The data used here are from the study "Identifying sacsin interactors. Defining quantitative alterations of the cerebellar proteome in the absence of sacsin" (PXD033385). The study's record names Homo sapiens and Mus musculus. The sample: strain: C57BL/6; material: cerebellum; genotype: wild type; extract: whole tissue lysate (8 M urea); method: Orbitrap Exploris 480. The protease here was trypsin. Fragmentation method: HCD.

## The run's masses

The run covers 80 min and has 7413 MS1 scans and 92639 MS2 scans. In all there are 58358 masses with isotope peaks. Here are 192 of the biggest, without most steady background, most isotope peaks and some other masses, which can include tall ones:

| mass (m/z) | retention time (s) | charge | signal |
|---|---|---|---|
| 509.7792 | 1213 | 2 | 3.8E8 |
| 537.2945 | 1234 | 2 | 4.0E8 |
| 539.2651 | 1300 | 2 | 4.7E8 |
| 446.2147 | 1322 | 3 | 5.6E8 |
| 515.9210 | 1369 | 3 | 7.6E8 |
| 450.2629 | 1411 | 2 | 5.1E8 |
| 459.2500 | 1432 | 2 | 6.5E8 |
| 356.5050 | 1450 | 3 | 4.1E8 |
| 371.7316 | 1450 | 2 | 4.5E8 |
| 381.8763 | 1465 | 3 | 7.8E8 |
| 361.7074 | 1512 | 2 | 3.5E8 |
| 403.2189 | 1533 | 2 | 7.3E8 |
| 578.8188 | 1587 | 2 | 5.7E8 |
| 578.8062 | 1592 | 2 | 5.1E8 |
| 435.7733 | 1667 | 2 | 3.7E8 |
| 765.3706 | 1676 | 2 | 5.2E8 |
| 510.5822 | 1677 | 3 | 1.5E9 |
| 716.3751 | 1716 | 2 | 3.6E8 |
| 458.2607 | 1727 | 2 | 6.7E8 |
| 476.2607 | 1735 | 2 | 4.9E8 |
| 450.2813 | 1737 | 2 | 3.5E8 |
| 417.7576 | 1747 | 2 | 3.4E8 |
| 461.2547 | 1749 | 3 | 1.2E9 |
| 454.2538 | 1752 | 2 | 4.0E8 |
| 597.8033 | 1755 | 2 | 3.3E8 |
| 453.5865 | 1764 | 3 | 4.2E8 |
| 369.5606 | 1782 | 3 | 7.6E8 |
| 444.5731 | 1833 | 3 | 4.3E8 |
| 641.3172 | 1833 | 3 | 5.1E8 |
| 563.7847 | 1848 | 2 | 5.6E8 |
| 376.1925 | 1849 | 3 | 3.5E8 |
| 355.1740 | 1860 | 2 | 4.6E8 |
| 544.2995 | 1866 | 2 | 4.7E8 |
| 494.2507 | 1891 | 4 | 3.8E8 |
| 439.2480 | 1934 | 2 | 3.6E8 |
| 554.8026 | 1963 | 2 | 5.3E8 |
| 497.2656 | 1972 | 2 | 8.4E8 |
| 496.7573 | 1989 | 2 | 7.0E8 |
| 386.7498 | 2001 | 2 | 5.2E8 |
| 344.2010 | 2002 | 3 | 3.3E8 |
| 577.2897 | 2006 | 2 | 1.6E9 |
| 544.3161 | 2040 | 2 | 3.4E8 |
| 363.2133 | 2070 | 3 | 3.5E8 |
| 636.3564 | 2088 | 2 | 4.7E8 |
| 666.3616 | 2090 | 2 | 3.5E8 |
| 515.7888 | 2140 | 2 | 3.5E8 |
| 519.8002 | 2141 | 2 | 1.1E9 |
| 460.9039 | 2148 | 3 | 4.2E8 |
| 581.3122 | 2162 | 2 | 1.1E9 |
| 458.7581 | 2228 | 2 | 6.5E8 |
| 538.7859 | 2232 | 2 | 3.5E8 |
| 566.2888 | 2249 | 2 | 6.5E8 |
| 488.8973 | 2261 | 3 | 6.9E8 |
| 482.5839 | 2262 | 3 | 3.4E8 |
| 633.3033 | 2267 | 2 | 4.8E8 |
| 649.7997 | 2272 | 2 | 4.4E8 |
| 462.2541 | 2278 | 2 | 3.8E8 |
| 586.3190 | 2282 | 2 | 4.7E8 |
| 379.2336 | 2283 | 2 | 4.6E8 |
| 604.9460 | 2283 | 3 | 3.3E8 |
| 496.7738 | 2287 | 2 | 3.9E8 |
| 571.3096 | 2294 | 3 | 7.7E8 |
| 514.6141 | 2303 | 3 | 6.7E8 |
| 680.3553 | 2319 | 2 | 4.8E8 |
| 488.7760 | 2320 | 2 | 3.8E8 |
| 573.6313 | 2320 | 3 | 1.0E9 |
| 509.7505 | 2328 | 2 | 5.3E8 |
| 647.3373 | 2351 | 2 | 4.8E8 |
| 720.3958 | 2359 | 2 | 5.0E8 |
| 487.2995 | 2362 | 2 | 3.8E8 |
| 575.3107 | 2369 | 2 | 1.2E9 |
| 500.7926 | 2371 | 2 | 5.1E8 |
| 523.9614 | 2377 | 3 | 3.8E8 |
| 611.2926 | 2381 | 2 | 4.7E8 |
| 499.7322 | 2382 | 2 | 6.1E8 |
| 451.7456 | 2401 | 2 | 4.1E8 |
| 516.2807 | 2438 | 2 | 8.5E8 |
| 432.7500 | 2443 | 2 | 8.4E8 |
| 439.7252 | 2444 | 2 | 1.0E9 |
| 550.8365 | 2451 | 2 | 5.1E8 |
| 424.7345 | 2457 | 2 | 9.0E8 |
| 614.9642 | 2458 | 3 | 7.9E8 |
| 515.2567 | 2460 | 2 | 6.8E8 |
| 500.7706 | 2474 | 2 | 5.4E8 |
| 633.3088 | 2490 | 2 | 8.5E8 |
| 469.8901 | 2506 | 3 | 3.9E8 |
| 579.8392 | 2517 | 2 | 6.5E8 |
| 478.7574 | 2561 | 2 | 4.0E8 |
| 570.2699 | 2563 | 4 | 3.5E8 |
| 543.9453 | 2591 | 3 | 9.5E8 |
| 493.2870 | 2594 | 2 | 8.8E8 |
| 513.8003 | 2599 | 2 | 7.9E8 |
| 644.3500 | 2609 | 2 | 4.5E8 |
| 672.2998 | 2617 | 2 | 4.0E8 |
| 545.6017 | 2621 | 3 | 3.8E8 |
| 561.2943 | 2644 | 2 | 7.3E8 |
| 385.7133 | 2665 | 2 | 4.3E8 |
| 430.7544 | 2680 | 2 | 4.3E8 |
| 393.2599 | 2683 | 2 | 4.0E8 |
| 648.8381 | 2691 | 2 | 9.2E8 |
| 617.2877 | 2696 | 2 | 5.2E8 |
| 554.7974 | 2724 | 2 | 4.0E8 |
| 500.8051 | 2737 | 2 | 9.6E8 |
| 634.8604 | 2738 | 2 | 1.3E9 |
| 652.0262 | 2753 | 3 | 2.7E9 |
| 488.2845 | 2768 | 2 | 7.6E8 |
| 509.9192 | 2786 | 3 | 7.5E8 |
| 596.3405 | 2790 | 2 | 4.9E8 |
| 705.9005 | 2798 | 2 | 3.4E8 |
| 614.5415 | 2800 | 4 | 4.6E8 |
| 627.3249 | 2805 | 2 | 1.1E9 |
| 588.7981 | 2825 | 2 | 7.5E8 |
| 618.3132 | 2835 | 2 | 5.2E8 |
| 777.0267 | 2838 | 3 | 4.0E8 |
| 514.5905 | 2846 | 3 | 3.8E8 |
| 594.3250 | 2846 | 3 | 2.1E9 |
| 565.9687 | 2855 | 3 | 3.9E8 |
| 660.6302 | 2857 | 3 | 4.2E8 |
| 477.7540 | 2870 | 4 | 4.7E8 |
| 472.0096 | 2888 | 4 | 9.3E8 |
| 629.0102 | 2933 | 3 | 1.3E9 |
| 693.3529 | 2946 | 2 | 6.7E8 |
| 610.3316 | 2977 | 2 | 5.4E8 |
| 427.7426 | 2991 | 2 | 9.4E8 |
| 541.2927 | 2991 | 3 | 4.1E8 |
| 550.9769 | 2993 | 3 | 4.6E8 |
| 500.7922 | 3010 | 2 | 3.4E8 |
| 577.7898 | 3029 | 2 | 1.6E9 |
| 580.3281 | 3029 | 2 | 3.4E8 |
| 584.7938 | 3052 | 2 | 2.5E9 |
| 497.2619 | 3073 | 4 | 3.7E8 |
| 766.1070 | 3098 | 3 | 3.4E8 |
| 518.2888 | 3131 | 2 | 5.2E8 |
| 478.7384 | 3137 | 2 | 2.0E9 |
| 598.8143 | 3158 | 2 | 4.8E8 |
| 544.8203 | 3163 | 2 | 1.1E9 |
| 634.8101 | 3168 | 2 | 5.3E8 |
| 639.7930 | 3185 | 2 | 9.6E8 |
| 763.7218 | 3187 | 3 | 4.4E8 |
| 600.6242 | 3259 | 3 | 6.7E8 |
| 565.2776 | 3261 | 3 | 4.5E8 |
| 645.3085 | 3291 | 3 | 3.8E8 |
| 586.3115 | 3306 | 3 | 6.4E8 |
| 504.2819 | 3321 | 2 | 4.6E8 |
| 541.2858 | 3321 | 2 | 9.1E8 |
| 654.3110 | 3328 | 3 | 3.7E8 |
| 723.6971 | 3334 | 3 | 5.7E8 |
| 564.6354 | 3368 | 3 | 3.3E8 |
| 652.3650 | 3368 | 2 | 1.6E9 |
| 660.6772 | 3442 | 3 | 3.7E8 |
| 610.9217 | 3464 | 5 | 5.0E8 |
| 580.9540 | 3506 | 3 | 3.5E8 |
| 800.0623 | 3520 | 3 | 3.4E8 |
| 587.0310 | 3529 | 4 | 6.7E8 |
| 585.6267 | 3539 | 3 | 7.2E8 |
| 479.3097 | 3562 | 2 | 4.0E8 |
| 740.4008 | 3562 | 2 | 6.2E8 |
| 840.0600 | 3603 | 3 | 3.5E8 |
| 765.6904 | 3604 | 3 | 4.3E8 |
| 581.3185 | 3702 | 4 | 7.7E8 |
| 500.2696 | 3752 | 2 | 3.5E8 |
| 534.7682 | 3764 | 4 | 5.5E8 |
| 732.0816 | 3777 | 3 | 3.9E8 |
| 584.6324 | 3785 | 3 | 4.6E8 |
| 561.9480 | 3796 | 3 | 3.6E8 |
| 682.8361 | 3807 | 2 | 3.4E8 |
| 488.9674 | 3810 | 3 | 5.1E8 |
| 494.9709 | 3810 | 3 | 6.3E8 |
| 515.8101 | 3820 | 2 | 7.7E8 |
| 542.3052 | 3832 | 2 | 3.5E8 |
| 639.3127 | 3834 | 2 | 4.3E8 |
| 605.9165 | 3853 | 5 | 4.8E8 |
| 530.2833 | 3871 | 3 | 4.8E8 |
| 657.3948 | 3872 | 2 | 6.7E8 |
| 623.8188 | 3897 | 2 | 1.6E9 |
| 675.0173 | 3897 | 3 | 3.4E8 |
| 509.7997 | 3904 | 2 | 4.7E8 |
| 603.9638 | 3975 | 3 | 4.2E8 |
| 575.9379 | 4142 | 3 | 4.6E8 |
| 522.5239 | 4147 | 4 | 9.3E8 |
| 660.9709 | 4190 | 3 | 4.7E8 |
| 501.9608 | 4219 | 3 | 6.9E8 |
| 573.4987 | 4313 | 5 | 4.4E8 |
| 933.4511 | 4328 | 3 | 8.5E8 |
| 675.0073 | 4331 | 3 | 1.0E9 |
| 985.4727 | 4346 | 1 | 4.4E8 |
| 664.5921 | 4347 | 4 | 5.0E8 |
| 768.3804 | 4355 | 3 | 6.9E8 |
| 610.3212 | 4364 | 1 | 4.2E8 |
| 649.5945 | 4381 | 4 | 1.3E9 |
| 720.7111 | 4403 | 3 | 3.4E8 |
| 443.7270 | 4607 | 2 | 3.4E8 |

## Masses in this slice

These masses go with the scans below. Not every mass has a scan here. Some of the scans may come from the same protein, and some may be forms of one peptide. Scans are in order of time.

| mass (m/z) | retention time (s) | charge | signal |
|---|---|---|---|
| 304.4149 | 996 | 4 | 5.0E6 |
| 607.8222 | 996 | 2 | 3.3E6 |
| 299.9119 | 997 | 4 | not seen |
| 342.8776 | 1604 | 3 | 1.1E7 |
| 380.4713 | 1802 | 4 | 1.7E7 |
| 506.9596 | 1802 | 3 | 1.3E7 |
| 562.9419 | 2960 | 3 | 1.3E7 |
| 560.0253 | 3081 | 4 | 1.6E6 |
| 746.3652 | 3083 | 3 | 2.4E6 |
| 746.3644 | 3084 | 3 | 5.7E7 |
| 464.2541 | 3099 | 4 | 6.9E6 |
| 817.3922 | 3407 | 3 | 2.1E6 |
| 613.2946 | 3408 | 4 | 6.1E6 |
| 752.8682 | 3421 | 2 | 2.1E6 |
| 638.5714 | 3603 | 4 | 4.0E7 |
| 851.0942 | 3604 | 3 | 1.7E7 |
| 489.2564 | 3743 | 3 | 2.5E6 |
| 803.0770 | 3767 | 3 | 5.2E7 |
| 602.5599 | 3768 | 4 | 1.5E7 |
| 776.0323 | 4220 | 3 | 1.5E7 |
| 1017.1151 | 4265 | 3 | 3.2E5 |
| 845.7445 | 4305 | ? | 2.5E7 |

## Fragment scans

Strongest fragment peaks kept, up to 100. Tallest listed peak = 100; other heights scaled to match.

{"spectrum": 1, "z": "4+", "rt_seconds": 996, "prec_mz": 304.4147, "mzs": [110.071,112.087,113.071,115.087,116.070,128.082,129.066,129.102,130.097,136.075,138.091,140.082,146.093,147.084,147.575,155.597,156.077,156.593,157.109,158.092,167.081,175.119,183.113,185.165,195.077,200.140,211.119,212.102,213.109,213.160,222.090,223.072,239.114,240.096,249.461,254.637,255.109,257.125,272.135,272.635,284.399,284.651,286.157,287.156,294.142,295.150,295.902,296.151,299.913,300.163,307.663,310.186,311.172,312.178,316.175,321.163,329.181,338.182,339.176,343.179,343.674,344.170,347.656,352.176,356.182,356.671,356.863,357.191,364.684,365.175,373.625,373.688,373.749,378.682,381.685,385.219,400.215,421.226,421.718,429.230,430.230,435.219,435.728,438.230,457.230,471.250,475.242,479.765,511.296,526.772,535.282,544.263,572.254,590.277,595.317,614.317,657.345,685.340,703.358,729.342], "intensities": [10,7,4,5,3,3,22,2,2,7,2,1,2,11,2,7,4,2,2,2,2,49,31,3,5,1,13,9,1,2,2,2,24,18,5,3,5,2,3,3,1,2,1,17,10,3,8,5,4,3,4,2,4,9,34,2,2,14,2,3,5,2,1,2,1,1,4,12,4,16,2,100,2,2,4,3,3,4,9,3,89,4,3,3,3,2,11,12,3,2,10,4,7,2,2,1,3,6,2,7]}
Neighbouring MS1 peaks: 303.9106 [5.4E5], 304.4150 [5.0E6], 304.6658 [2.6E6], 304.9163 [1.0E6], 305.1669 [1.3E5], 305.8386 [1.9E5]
Peptide: QQVLDRYHR
Confidence: high, 99%
Assigned peaks: {"immonium H": 110.071, "immonium R-NH3": 112.087, "immonium Y": 136.075, "y2²⁺": 156.593, "y1-H2O": 157.109, "y1-NH3": 158.092, "y1": 175.119, "VL-CO internal": 185.165, "y4³⁺": 211.119, "VL internal": 213.160, "b2-H2O": 239.114, "b2-NH3": 240.096, "y5³⁺": 249.461, "b2": 257.125, "DR internal": 272.135, "y6³⁺": 287.156, "y2-NH3": 295.150, "prec-H2O⁴⁺": 299.913, "prec-NH3⁴⁺": 300.163, "y4-NH3²⁺": 307.663, "y2": 312.178, "y4²⁺": 316.175, "b3-H2O": 338.182, "y5-H2O²⁺": 364.684, "y5-NH3²⁺": 365.175, "y5²⁺": 373.688, "LDR internal": 385.219, "y6-H2O²⁺": 421.226, "y6-NH3²⁺": 421.718, "y6²⁺": 430.230, "y3-H2O": 457.230, "y7-NH3²⁺": 471.250, "y3": 475.242, "y7²⁺": 479.765, "y8-NH3²⁺": 535.282, "DRYH internal": 572.254, "y4-NH3": 614.317, "y5-NH3": 729.342}

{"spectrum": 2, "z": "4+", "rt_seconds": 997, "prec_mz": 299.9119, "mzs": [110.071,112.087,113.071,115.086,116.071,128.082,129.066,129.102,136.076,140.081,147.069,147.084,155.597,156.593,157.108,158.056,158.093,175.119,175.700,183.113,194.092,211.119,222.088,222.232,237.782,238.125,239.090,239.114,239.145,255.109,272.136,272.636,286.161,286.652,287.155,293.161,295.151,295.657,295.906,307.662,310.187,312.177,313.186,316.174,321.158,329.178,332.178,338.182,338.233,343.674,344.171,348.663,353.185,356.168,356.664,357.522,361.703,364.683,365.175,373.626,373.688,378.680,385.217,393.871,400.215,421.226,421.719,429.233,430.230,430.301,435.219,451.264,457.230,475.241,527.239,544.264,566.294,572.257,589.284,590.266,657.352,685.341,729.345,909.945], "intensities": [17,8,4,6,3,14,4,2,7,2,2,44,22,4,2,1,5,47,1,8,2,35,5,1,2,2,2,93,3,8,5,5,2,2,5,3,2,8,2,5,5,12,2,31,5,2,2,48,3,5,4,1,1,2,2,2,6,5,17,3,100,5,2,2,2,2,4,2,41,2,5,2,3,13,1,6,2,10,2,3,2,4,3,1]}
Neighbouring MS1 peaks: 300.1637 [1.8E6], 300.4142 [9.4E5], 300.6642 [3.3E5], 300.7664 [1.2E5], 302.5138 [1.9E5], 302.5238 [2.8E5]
Peptide: none found

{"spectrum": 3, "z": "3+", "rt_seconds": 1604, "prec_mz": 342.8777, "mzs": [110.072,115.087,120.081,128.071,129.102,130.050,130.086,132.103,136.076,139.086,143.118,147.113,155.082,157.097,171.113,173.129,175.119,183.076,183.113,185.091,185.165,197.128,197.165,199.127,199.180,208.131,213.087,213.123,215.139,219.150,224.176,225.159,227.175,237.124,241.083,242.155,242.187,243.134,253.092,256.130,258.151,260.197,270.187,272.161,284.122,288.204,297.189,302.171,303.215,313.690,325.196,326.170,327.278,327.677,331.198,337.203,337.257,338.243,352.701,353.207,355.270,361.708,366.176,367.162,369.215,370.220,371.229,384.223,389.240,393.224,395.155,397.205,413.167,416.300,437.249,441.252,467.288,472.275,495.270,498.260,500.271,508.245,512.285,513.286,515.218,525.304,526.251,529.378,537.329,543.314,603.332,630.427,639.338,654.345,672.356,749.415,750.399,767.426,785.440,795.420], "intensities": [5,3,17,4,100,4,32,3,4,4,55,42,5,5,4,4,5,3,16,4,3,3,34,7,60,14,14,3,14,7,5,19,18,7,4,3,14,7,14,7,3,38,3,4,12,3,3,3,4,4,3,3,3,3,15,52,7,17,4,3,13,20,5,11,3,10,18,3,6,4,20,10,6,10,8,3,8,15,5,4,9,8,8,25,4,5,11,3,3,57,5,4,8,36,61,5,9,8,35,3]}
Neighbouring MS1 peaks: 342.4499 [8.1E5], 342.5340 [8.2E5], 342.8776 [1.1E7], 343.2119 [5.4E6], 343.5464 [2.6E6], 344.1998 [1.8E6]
Peptide: no reliable match

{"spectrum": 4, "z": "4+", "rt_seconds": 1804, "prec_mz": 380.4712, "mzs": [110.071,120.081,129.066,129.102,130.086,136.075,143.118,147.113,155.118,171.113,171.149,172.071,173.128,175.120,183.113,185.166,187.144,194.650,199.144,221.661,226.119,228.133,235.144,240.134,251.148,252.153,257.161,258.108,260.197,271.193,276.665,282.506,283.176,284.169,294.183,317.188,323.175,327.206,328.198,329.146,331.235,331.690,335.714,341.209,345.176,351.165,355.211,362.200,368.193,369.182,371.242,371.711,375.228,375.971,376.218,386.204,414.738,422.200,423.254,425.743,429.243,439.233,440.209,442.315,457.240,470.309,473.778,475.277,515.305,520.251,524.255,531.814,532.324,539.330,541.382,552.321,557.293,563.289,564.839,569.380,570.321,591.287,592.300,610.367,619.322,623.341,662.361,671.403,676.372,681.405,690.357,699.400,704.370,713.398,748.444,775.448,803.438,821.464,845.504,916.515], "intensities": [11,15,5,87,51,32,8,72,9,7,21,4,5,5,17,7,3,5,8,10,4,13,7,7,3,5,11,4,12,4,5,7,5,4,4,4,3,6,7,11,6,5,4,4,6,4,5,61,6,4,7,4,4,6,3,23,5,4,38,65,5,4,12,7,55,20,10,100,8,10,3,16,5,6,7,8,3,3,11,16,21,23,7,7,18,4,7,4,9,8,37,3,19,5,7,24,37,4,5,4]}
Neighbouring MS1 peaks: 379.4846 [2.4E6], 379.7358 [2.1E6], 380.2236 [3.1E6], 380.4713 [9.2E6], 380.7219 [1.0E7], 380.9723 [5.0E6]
Peptide: KQEALVARYEALK
Confidence: high, 99%
Assigned peaks: {"b2-H2O²⁺": 120.081, "y1-H2O": 129.102, "y1-NH3": 130.086, "immonium Y": 136.075, "VA-CO internal": 143.118, "y1": 147.113, "VA internal": 171.113, "b2-NH3": 240.134, "b2": 257.161, "QE internal": 258.108, "y2": 260.197, "y8³⁺": 317.188, "QEA internal": 329.146, "y3": 331.235, "b3-H2O": 368.193, "prec-H2O⁴⁺": 375.971, "prec-NH3⁴⁺": 376.218, "b3": 386.204, "y7²⁺": 425.743, "a4": 429.243, "b4-H2O": 439.233, "b4-NH3": 440.209, "b4": 457.240, "y8²⁺": 475.277, "ARYE internal": 520.251, "y9²⁺": 531.814, "b5": 570.321, "y5": 623.341}
Apparently also in the isolation window: LRTVVTPARVQFK (4+), giving y2 294.183, b3 371.242, b4 470.309, b5 569.380, y6 748.444, y7 845.504

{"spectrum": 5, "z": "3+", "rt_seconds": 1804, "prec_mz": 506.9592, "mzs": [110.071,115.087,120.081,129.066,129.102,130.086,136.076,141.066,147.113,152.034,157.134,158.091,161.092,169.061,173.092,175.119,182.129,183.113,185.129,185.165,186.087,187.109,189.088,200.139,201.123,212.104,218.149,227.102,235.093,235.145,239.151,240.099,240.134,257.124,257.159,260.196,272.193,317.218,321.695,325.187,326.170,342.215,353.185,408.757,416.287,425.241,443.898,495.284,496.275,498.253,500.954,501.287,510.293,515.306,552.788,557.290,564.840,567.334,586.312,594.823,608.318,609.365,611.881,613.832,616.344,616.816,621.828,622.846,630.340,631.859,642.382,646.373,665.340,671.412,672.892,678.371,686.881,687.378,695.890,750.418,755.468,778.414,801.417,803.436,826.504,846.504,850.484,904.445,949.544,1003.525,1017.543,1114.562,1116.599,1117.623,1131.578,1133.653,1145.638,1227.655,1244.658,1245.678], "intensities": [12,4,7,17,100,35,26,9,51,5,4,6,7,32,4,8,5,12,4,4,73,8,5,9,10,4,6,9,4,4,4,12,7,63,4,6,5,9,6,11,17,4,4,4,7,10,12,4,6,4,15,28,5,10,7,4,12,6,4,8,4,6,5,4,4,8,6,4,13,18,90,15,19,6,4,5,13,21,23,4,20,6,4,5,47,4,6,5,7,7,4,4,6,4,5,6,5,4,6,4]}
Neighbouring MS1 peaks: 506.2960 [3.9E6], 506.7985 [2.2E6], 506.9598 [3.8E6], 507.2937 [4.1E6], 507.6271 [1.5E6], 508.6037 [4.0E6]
Same neutral mass as scan 4, at another charge and at about the same time. The peaks in common include that scan's b2, y1 and y2.
Peptide: KQEALVARYEALK
Confidence: high, 99%
Assigned peaks: {"b2-H2O²⁺": 120.081, "y1-H2O": 129.102, "y1-NH3": 130.086, "immonium Y": 136.076, "y1": 147.113, "b2-H2O": 239.151, "b2-NH3": 240.134, "b2": 257.159, "y2": 260.196, "prec-H2O³⁺": 500.954, "prec-NH3³⁺": 501.287, "y10²⁺": 567.334, "b10-NH3²⁺": 586.312, "b10²⁺": 594.823, "b11-NH3²⁺": 621.828, "y11-H2O²⁺": 622.846, "b11²⁺": 630.340, "y11²⁺": 631.859, "b12-NH3²⁺": 678.371, "b12²⁺": 686.881, "y12-NH3²⁺": 687.378, "y12²⁺": 695.890, "y7": 850.484, "y8": 949.544, "y10": 1133.653, "y11-NH3": 1245.678}
Apparently also in the isolation window: GQALPEVVAK (2+), giving b2 186.087, y2 218.149, b3 257.124, y3 317.218, y4 416.287, y6 642.382, y7 755.468, y8 826.504

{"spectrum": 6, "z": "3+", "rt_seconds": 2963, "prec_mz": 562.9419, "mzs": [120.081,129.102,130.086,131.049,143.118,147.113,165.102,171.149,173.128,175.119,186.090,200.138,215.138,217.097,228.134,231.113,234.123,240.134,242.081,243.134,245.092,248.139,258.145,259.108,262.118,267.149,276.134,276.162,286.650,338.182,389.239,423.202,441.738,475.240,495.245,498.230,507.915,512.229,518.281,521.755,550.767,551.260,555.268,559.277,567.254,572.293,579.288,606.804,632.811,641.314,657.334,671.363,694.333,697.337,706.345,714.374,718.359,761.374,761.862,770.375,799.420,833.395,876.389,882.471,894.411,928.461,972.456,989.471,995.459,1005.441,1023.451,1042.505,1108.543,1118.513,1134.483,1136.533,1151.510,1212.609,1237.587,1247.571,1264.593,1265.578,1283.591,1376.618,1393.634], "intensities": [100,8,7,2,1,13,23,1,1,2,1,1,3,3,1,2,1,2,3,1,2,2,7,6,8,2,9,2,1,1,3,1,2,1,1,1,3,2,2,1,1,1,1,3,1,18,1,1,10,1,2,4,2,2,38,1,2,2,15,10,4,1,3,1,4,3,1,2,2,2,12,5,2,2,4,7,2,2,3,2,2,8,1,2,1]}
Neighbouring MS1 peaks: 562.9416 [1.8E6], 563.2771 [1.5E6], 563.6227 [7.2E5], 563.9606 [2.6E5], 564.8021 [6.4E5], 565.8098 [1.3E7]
Peptide: FQFFQRDAEELEK
Confidence: high, 99%
Assigned peaks: {"immonium F": 120.081, "y1-H2O": 129.102, "y1-NH3": 130.086, "y1": 147.113, "EL-CO internal": 215.138, "EL internal": 243.134, "a2": 248.139, "y2-H2O": 258.145, "b2-NH3": 259.108, "b2": 276.134, "y3": 389.239, "b3": 423.202, "y8²⁺": 495.245, "y4": 518.281, "y9-NH3²⁺": 550.767, "QFFQ internal": 551.260, "y9²⁺": 559.277, "y10²⁺": 632.811, "b11-H2O²⁺": 697.337, "y6": 718.359, "y12-H2O²⁺": 761.374, "y12²⁺": 770.375, "y7": 833.395, "y8-NH3": 972.456}
Apparently also in the isolation window: FNLTGLNEQVPHYR (3+), giving y1 175.119, b2 262.118, y2 338.182, y3 475.240, y4 572.293, y5 671.363, y6 799.420, y7 928.461, y8 1042.505, y10 1212.609

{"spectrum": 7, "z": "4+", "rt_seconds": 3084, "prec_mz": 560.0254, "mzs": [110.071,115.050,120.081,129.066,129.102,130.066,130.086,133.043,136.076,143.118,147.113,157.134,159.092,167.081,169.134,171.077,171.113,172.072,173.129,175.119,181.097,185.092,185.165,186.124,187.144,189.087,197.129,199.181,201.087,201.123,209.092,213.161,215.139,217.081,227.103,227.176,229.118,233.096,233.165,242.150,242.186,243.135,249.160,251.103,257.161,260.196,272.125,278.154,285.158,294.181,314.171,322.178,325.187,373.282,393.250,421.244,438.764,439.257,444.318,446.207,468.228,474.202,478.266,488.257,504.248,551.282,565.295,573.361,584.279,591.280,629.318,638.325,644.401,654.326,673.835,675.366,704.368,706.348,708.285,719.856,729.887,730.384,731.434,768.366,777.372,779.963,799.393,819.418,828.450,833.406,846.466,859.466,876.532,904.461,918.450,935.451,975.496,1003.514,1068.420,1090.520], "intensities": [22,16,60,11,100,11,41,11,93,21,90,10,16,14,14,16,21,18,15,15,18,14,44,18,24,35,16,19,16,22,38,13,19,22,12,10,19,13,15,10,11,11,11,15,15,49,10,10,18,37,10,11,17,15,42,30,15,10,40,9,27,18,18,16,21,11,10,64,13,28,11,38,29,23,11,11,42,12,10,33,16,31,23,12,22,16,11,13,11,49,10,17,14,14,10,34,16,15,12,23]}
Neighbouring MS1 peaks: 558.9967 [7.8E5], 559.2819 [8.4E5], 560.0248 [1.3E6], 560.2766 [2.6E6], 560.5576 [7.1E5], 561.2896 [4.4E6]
Peptide: EPIVGSTDYGKDEDSAEALLK
Confidence: high, 99%
Assigned peaks: {"y1-H2O": 129.102, "y1-NH3": 130.086, "immonium Y": 136.076, "y1": 147.113, "y3²⁺": 187.144, "b2-H2O": 209.092, "b2": 227.103, "y2-H2O": 242.186, "y2": 260.196, "AEA internal": 272.125, "EAL internal": 314.171, "b3-H2O": 322.178, "y3": 373.282, "b4-H2O": 421.244, "b4": 439.257, "y4": 444.318, "b5-H2O": 478.266, "y9²⁺": 488.257, "b6-H2O": 565.295, "y5": 573.361, "y12-H2O²⁺": 629.318, "y12²⁺": 638.325, "y6": 644.401, "y13²⁺": 719.856, "y7": 731.434, "y14-H2O²⁺": 768.366, "y14²⁺": 777.372, "b8": 799.393, "y8-H2O": 828.450, "y8": 846.466, "y9": 975.496, "y10": 1090.520}

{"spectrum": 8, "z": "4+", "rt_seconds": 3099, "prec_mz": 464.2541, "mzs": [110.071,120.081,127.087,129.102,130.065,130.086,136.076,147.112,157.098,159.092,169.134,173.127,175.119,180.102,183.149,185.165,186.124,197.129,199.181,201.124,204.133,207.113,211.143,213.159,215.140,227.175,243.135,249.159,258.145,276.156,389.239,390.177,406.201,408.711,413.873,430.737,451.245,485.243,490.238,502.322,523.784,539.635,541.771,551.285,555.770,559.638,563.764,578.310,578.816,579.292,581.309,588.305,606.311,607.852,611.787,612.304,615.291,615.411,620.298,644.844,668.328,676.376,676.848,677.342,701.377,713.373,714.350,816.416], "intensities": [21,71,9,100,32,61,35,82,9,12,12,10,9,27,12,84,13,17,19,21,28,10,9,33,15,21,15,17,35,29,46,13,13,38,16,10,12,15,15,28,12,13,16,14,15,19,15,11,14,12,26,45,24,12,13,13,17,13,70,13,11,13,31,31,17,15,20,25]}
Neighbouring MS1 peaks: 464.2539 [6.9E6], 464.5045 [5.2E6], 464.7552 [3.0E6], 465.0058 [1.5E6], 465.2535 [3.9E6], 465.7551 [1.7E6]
Peptide: LM(ox)ELHRQWELLLEK
Confidence: high, 98%
Assigned peaks: {"immonium H": 110.071, "y1-H2O": 129.102, "y1-NH3": 130.086, "y1": 147.112, "immonium W": 159.092, "b2-CH4SO": 197.129, "y2-H2O": 258.145, "y2": 276.156, "y3": 389.239, "b9³⁺": 413.873, "b4-H2O": 485.243, "y4": 502.322, "b8²⁺": 555.770, "y9²⁺": 607.852, "b9-NH3²⁺": 611.787, "y5": 615.411, "b9²⁺": 620.298, "b10-NH3²⁺": 668.328, "y10²⁺": 676.376, "b10²⁺": 676.848}

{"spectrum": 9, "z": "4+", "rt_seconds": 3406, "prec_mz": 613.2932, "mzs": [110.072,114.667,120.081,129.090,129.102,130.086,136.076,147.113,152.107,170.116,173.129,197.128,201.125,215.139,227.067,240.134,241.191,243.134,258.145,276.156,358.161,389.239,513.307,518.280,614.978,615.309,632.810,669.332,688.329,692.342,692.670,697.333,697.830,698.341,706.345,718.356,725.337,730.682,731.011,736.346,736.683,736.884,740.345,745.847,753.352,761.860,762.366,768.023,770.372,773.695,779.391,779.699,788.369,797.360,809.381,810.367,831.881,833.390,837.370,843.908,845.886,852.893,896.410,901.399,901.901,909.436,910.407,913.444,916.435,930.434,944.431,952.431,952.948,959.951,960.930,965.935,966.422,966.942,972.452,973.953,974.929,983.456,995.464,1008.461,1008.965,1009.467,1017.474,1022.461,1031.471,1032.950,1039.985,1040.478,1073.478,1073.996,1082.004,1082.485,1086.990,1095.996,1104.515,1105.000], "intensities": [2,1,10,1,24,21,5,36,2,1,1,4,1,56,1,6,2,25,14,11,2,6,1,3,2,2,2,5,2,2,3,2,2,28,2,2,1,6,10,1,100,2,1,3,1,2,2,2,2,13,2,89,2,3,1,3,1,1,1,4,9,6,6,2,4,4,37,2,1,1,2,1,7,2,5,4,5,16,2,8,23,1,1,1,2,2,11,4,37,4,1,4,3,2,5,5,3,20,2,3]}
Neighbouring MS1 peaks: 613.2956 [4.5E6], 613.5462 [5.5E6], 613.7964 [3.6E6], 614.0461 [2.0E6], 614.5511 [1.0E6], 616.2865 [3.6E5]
Compared with scan 6, the neutral mass is about 763.34 Da heavier. Shared peaks include that scan's y1, y3, y4, y6, y7, y10²⁺ and y12²⁺.
Peptide: LEDSYRFQFFQRDAEELEK
Confidence: high, 99%
Assigned peaks: {"immonium F": 120.081, "y1-H2O": 129.102, "y1-NH3": 130.086, "immonium Y": 136.076, "y1": 147.113, "a2": 215.139, "b2": 243.134, "y2-H2O": 258.145, "y2": 276.156, "b3": 358.161, "y3": 389.239, "y4": 518.280, "y14³⁺": 614.978, "y14³⁺+i": 615.309, "y10²⁺": 632.810, "y15³⁺": 669.332, "y11-H2O²⁺": 697.333, "y11-NH3²⁺": 697.830, "y16³⁺": 698.341, "y11²⁺": 706.345, "y6": 718.356, "y17³⁺": 736.683, "y12-NH3²⁺": 761.860, "y12-NH3²⁺+i": 762.366, "y12²⁺": 770.372, "y18³⁺": 779.699, "y7": 833.390, "y13²⁺": 843.908, "y14-NH3²⁺": 913.444, "b15²⁺": 966.942, "y8-NH3": 972.452, "b8-NH3": 1022.461, "b16²⁺": 1031.471, "y17-NH3²⁺": 1095.996, "y17²⁺": 1104.515}

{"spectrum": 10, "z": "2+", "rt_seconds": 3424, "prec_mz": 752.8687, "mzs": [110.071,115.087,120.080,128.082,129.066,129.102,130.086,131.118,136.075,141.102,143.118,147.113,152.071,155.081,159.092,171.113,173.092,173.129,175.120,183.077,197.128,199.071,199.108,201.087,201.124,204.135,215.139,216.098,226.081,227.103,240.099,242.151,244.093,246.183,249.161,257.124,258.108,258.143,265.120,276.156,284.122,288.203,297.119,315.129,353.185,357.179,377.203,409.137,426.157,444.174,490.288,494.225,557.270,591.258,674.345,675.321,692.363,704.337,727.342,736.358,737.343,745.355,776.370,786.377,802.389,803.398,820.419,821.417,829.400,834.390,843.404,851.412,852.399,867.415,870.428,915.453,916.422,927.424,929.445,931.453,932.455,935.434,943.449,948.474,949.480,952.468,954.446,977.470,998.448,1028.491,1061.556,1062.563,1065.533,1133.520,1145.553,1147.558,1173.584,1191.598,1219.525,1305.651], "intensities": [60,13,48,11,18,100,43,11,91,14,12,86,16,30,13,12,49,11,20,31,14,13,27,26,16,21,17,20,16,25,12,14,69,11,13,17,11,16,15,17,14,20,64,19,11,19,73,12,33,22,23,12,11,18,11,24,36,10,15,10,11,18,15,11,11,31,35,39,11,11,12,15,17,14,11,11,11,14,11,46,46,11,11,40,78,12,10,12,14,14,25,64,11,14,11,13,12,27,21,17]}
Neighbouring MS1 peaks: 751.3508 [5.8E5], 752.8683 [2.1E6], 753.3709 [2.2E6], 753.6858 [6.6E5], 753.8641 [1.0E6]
Peptide: EANELQQW(ox)ITEK
Confidence: fairly high, 90%
Assigned peaks: {"y1-H2O": 129.102, "y1-NH3": 130.086, "y1": 147.113, "immonium W": 159.092, "a2": 173.092, "b2-H2O": 183.077, "b2": 201.087, "y2-H2O": 258.143, "y2": 276.156, "b3-H2O": 297.119, "b3": 315.129, "NEL internal": 357.179, "y3": 377.203, "b4-H2O": 426.157, "b4": 444.174, "y4": 490.288, "y5-H2O": 674.345, "y5": 692.363, "y6-NH3": 803.398, "y6": 820.419, "y7-NH3": 931.453, "y7-NH3+i": 932.455, "y7": 948.474, "y8": 1061.556, "y9-NH3": 1173.584}

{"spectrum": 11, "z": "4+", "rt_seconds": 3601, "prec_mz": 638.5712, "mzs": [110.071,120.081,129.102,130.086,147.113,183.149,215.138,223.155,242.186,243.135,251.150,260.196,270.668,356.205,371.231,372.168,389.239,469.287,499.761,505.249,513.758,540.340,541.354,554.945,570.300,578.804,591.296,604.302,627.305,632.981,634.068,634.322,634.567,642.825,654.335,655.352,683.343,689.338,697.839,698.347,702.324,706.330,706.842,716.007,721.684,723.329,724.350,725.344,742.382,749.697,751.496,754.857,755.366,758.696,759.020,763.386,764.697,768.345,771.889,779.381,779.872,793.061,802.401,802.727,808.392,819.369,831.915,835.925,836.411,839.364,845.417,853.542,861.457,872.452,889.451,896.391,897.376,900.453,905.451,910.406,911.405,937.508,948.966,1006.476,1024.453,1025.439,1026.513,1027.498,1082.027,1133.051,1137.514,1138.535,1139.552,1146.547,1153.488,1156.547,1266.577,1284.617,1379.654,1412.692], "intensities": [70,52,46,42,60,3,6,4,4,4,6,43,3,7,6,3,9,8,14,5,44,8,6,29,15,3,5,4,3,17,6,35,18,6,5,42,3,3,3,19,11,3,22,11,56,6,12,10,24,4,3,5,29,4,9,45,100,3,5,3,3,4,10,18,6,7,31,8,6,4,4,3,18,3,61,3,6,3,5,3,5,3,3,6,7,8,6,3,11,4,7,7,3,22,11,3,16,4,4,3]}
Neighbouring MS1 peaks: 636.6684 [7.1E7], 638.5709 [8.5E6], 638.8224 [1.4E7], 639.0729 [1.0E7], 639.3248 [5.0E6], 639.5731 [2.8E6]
Peptide: RAQLADSFHLQQFFRDSDELK
Confidence: high, 99%
Assigned peaks: {"immonium H": 110.071, "immonium F": 120.081, "y1-H2O": 129.102, "y1-NH3": 130.086, "y1": 147.113, "EL-CO internal": 215.138, "HL-CO internal": 223.155, "y2-H2O": 242.186, "EL internal": 243.135, "HL internal": 251.150, "y2": 260.196, "b5²⁺": 270.668, "b3": 356.205, "y3-H2O": 371.231, "SFH internal": 372.168, "y3": 389.239, "b4": 469.287, "y8²⁺": 505.249, "b9²⁺": 513.758, "y13³⁺": 554.945, "b10²⁺": 570.300, "y5": 591.296, "y15³⁺": 632.981, "prec-H2O⁴⁺": 634.068, "b11²⁺": 634.322, "y10²⁺": 642.825, "b16³⁺": 654.335, "b6": 655.352, "b17³⁺": 683.343, "y11-H2O²⁺": 697.839, "b12²⁺": 698.347, "y6": 706.330, "y11²⁺": 706.842, "b18³⁺": 721.684, "b7-NH3": 725.344, "b7": 742.382, "y12²⁺": 763.386, "b19³⁺": 764.697, "b13²⁺": 771.889, "b20³⁺": 802.401, "y13²⁺": 831.915, "b14-H2O²⁺": 836.411, "b14²⁺": 845.417, "a8": 861.457, "b8": 889.451, "y14²⁺": 905.451, "y15²⁺": 948.966, "y16²⁺": 1006.476, "b9": 1026.513, "b18²⁺": 1082.027, "y9-H2O": 1138.535, "y9-NH3": 1139.552, "b19²⁺": 1146.547, "y9": 1156.547, "y10": 1284.617, "y11": 1412.692}

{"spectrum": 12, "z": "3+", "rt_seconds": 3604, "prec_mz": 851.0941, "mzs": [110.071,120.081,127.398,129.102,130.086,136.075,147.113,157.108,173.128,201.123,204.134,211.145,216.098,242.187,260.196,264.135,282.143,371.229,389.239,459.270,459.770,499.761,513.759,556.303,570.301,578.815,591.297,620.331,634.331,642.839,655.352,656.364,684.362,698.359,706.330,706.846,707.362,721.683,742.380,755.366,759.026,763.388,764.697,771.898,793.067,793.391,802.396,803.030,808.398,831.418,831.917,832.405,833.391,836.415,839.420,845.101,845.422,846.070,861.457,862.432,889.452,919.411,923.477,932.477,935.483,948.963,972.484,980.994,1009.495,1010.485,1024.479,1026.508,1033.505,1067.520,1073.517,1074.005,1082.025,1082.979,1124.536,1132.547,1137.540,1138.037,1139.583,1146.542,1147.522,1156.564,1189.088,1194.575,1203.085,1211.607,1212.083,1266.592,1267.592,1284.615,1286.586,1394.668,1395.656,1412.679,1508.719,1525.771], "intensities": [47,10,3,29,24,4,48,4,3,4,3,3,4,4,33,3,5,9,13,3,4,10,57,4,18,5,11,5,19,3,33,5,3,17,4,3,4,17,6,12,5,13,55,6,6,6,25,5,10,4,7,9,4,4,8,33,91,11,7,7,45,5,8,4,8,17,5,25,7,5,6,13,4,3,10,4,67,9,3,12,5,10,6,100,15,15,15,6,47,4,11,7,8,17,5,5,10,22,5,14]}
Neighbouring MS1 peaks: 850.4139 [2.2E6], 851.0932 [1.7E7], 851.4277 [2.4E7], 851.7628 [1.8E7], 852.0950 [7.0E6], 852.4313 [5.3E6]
The same neutral mass as scan 11, in a different charge state and at about the same time. The peaks in common include scan 11's y6, y9, y10, y11, y11²⁺, y12²⁺, y13²⁺ and y15²⁺.
Peptide: RAQLADSFHLQQFFRDSDELK
Confidence: high, 99%
Assigned peaks: {"immonium H": 110.071, "immonium F": 120.081, "y1-H2O": 129.102, "y1-NH3": 130.086, "y1": 147.113, "y2-H2O": 242.187, "y2": 260.196, "y3-H2O": 371.229, "y3": 389.239, "b9²⁺": 513.759, "b10²⁺": 570.301, "y5": 591.297, "b11²⁺": 634.331, "b6": 655.352, "b12²⁺": 698.359, "y6": 706.330, "y11²⁺": 706.846, "b7": 742.380, "y12²⁺": 763.388, "b13²⁺": 771.898, "y13²⁺": 831.917, "b14-H2O²⁺": 836.415, "b14²⁺": 845.422, "a8": 861.457, "y7": 862.432, "b8": 889.452, "b15²⁺": 923.477, "y15²⁺": 948.963, "b16-NH3²⁺": 972.484, "b16²⁺": 980.994, "y8": 1009.495, "b9": 1026.508, "b18-NH3²⁺": 1073.517, "b18²⁺": 1082.025, "b19-H2O²⁺": 1137.540, "b19-NH3²⁺": 1138.037, "b19²⁺": 1146.542, "y9": 1156.564, "y20-H2O²⁺": 1189.088, "b20-NH3²⁺": 1194.575, "b20²⁺": 1203.085, "y10-NH3": 1267.592, "y10": 1284.615, "y11-H2O": 1394.668, "y11-NH3": 1395.656, "y11": 1412.679, "y12": 1525.771}

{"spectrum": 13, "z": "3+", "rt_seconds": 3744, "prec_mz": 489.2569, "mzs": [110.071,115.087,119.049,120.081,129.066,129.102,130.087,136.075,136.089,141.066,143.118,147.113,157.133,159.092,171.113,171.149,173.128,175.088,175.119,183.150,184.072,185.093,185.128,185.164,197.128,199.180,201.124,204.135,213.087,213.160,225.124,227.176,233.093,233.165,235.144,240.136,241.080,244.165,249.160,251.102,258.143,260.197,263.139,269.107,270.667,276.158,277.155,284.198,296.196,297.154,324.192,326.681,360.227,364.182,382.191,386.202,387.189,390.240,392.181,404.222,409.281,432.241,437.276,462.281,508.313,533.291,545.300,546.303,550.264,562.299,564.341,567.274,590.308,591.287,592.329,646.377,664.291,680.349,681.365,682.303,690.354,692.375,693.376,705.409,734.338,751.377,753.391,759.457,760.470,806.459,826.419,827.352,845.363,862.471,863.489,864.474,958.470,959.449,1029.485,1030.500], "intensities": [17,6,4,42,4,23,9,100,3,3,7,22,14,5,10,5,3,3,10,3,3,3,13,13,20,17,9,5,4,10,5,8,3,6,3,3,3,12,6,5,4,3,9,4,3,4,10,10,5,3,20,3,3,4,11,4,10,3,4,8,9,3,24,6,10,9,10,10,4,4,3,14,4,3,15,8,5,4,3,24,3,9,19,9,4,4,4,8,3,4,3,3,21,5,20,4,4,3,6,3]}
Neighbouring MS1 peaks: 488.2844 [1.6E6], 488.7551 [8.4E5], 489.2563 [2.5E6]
Peptide: (pyro)-ELVLALYDYQEK
Confidence: medium, 75%
Assigned peaks: {"y1-H2O": 129.102, "y1-NH3": 130.087, "immonium Y": 136.075, "y1": 147.113, "a2": 197.128, "b2": 225.124, "y2-H2O": 258.143, "y2": 276.158, "VLA internal": 284.198, "a3": 296.196, "b3": 324.192, "y3-H2O": 386.202, "y3-NH3": 387.189, "LYD internal": 392.181, "y3": 404.222, "a4": 409.281, "b4": 437.276, "b5": 508.313, "y4": 567.274, "y5-H2O": 664.291, "y5": 682.303, "y6-H2O": 827.352, "y6": 845.363, "y7": 958.470, "y8": 1029.485}

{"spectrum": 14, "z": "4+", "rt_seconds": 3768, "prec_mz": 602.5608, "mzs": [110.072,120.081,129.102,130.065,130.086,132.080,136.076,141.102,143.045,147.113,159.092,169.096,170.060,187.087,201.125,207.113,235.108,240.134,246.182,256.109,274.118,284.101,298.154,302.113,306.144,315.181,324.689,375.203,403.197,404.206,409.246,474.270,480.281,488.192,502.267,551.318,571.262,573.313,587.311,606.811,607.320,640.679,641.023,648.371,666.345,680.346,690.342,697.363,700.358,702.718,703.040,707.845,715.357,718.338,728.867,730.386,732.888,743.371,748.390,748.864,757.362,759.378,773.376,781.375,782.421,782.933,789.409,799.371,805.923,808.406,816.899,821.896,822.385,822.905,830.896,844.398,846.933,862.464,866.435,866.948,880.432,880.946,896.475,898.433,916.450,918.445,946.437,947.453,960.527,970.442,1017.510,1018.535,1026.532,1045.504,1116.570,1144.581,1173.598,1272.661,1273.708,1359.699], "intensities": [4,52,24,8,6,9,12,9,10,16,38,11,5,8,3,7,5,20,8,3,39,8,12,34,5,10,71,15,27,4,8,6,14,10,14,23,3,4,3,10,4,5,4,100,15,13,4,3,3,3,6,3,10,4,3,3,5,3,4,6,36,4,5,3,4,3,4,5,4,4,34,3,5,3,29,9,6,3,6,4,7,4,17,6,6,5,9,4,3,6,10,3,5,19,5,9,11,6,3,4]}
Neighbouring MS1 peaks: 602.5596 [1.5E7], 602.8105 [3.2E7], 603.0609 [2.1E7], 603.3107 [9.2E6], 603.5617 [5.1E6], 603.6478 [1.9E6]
Peptide: DWWKVEVNDRQGFVPAAYVK
Confidence: high, 99%
Assigned peaks: {"immonium F": 120.081, "y1-H2O": 129.102, "y1-NH3": 130.086, "immonium Y": 136.076, "PA-CO internal": 141.102, "y1": 147.113, "immonium W": 159.092, "PA internal": 169.096, "AY-CO internal": 207.113, "AY internal": 235.108, "PAA internal": 240.134, "y2": 246.182, "a2": 274.118, "b2-H2O": 284.101, "b2": 302.113, "AAY internal": 306.144, "WK internal": 315.181, "y6²⁺": 324.689, "PAAY internal": 403.197, "y3": 409.246, "y4": 480.281, "b3": 488.192, "PAAYV internal": 502.267, "y5": 551.318, "y17³⁺": 640.679, "y6": 648.371, "b5": 715.357, "y13²⁺": 732.888, "b12²⁺": 757.362, "y14²⁺": 782.421, "b13-H2O²⁺": 821.896, "b13-NH3²⁺": 822.385, "b13²⁺": 830.896, "b6": 844.398, "y15²⁺": 846.933, "b14²⁺": 880.432, "y16²⁺": 896.475, "y17²⁺": 960.527}

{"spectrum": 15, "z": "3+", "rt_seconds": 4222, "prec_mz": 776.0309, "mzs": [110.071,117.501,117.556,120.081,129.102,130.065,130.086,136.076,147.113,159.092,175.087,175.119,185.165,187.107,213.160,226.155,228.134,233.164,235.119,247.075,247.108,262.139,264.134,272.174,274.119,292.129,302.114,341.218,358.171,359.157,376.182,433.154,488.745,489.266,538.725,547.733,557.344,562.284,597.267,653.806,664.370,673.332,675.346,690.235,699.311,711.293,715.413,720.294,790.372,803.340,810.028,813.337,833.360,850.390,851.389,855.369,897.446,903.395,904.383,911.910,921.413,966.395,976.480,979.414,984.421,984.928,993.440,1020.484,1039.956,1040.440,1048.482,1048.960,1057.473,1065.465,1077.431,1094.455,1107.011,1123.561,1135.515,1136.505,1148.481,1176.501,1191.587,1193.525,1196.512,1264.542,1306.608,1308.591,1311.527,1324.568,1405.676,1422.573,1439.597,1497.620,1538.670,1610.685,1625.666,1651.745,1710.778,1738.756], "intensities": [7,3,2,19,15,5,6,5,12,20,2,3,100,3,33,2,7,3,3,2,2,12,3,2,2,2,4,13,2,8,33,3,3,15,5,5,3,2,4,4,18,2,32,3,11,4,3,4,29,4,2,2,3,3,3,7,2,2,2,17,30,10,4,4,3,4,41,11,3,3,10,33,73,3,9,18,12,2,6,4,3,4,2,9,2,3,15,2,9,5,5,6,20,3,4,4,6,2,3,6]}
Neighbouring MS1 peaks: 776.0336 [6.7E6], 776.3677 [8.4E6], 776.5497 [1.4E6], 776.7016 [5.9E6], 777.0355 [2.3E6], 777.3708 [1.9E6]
Peptide: LVQYLREC(cam)EDVMDWINDK
Confidence: high, 99%
Assigned peaks: {"y1-H2O": 129.102, "y1-NH3": 130.086, "immonium Y": 136.076, "y1": 147.113, "immonium W": 159.092, "a2": 185.165, "b2": 213.160, "VQ internal": 228.134, "MD internal": 247.075, "y2": 262.139, "QY-CO internal": 264.134, "DW-CO internal": 274.119, "QY internal": 292.129, "DW internal": 302.114, "b3": 341.218, "y3-H2O": 358.171, "y3-NH3": 359.157, "y3": 376.182, "MDW internal": 433.154, "y4": 489.266, "b10²⁺": 653.806, "y5": 675.346, "y6": 790.372, "y13²⁺": 855.369, "y7-H2O": 903.395, "y7-NH3": 904.383, "y14²⁺": 911.910, "y7": 921.413, "y15-NH3²⁺": 984.928, "y15²⁺": 993.440, "y8": 1020.484, "y16-NH3²⁺": 1048.960, "y16²⁺": 1057.473, "y17²⁺": 1107.011, "y9": 1135.515, "b9": 1191.587, "y10": 1264.542, "b10": 1306.608, "b11": 1405.676, "b13": 1651.745}

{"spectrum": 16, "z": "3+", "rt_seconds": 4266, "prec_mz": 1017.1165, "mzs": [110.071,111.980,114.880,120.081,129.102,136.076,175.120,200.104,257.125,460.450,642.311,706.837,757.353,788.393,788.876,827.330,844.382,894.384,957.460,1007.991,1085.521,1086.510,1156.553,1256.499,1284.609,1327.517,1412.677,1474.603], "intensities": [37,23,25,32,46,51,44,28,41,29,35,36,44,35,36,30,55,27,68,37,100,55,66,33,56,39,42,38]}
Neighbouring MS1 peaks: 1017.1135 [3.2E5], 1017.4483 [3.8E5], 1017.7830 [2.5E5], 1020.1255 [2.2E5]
Peptide: RQDLEDSLQAQQYFADANEAESW(diox)M(ox)R
Confidence: fairly high, 85%
Assigned peaks: {"immonium F": 120.081, "immonium Y": 136.076, "y1": 175.120, "QA internal": 200.104, "QQ internal": 257.125, "b5": 642.311, "b12²⁺": 706.837, "b6": 757.353, "y6": 827.330, "b7": 844.382, "b8": 957.460, "b9": 1085.521, "b10": 1156.553, "y10": 1256.499, "b11": 1284.609, "y11": 1327.517, "b12": 1412.677, "y12": 1474.603}

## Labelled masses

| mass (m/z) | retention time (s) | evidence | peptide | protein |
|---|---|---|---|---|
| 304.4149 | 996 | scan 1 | QQVLDRYHR | Sptan1 |
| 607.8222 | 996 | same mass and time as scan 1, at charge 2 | QQVLDRYHR | Sptan1 |
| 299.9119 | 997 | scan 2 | unknown | - |
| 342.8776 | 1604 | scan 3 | unknown | - |
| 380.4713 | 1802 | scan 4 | KQEALVARYEALK | Sptan1 |
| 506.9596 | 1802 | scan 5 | KQEALVARYEALK | Sptan1 |
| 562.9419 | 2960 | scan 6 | FQFFQRDAEELEK | Sptan1 |
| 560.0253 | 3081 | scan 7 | EPIVGSTDYGKDEDSAEALLK | Sptan1 |
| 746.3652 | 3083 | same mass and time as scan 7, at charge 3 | EPIVGSTDYGKDEDSAEALLK | Sptan1 |
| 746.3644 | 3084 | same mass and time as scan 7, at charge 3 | EPIVGSTDYGKDEDSAEALLK | Sptan1 |
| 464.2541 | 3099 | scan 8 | LM(ox)ELHRQWELLLEK | Sptan1 |
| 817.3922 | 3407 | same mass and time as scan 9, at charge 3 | LEDSYRFQFFQRDAEELEK | Sptan1 |
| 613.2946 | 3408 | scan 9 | LEDSYRFQFFQRDAEELEK | Sptan1 |
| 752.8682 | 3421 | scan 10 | EANELQQW(ox)ITEK | Sptan1 |
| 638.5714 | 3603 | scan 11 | RAQLADSFHLQQFFRDSDELK | Sptan1 |
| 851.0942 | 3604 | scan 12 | RAQLADSFHLQQFFRDSDELK | Sptan1 |
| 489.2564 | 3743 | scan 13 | (pyro)-ELVLALYDYQEK (uncertain) | Sptan1, if the peptide is right |
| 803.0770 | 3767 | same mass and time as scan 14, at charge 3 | DWWKVEVNDRQGFVPAAYVK | Sptan1 |
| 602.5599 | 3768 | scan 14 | DWWKVEVNDRQGFVPAAYVK | Sptan1 |
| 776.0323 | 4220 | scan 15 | LVQYLREC(cam)EDVMDWINDK | Sptan1 |
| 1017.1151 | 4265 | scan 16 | RQDLEDSLQAQQYFADANEAESW(diox)M(ox)R | Sptan1 |
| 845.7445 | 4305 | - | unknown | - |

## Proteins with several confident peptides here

- Scans 1, 4, 5, 6, 7, 8, 9, 10, 11, 12, 14, 15 and 16: 11 peptides of Spectrin alpha chain, non-erythrocytic 1 (Sptan1, P16546). These scans cover residues 20-28, 40-58, 124-137, 151-168, 566-586, 758-770, 883-907, 910-930, 1003-1022 and 1099-1110 of its 2472 residues. Scan 13 may belong here too.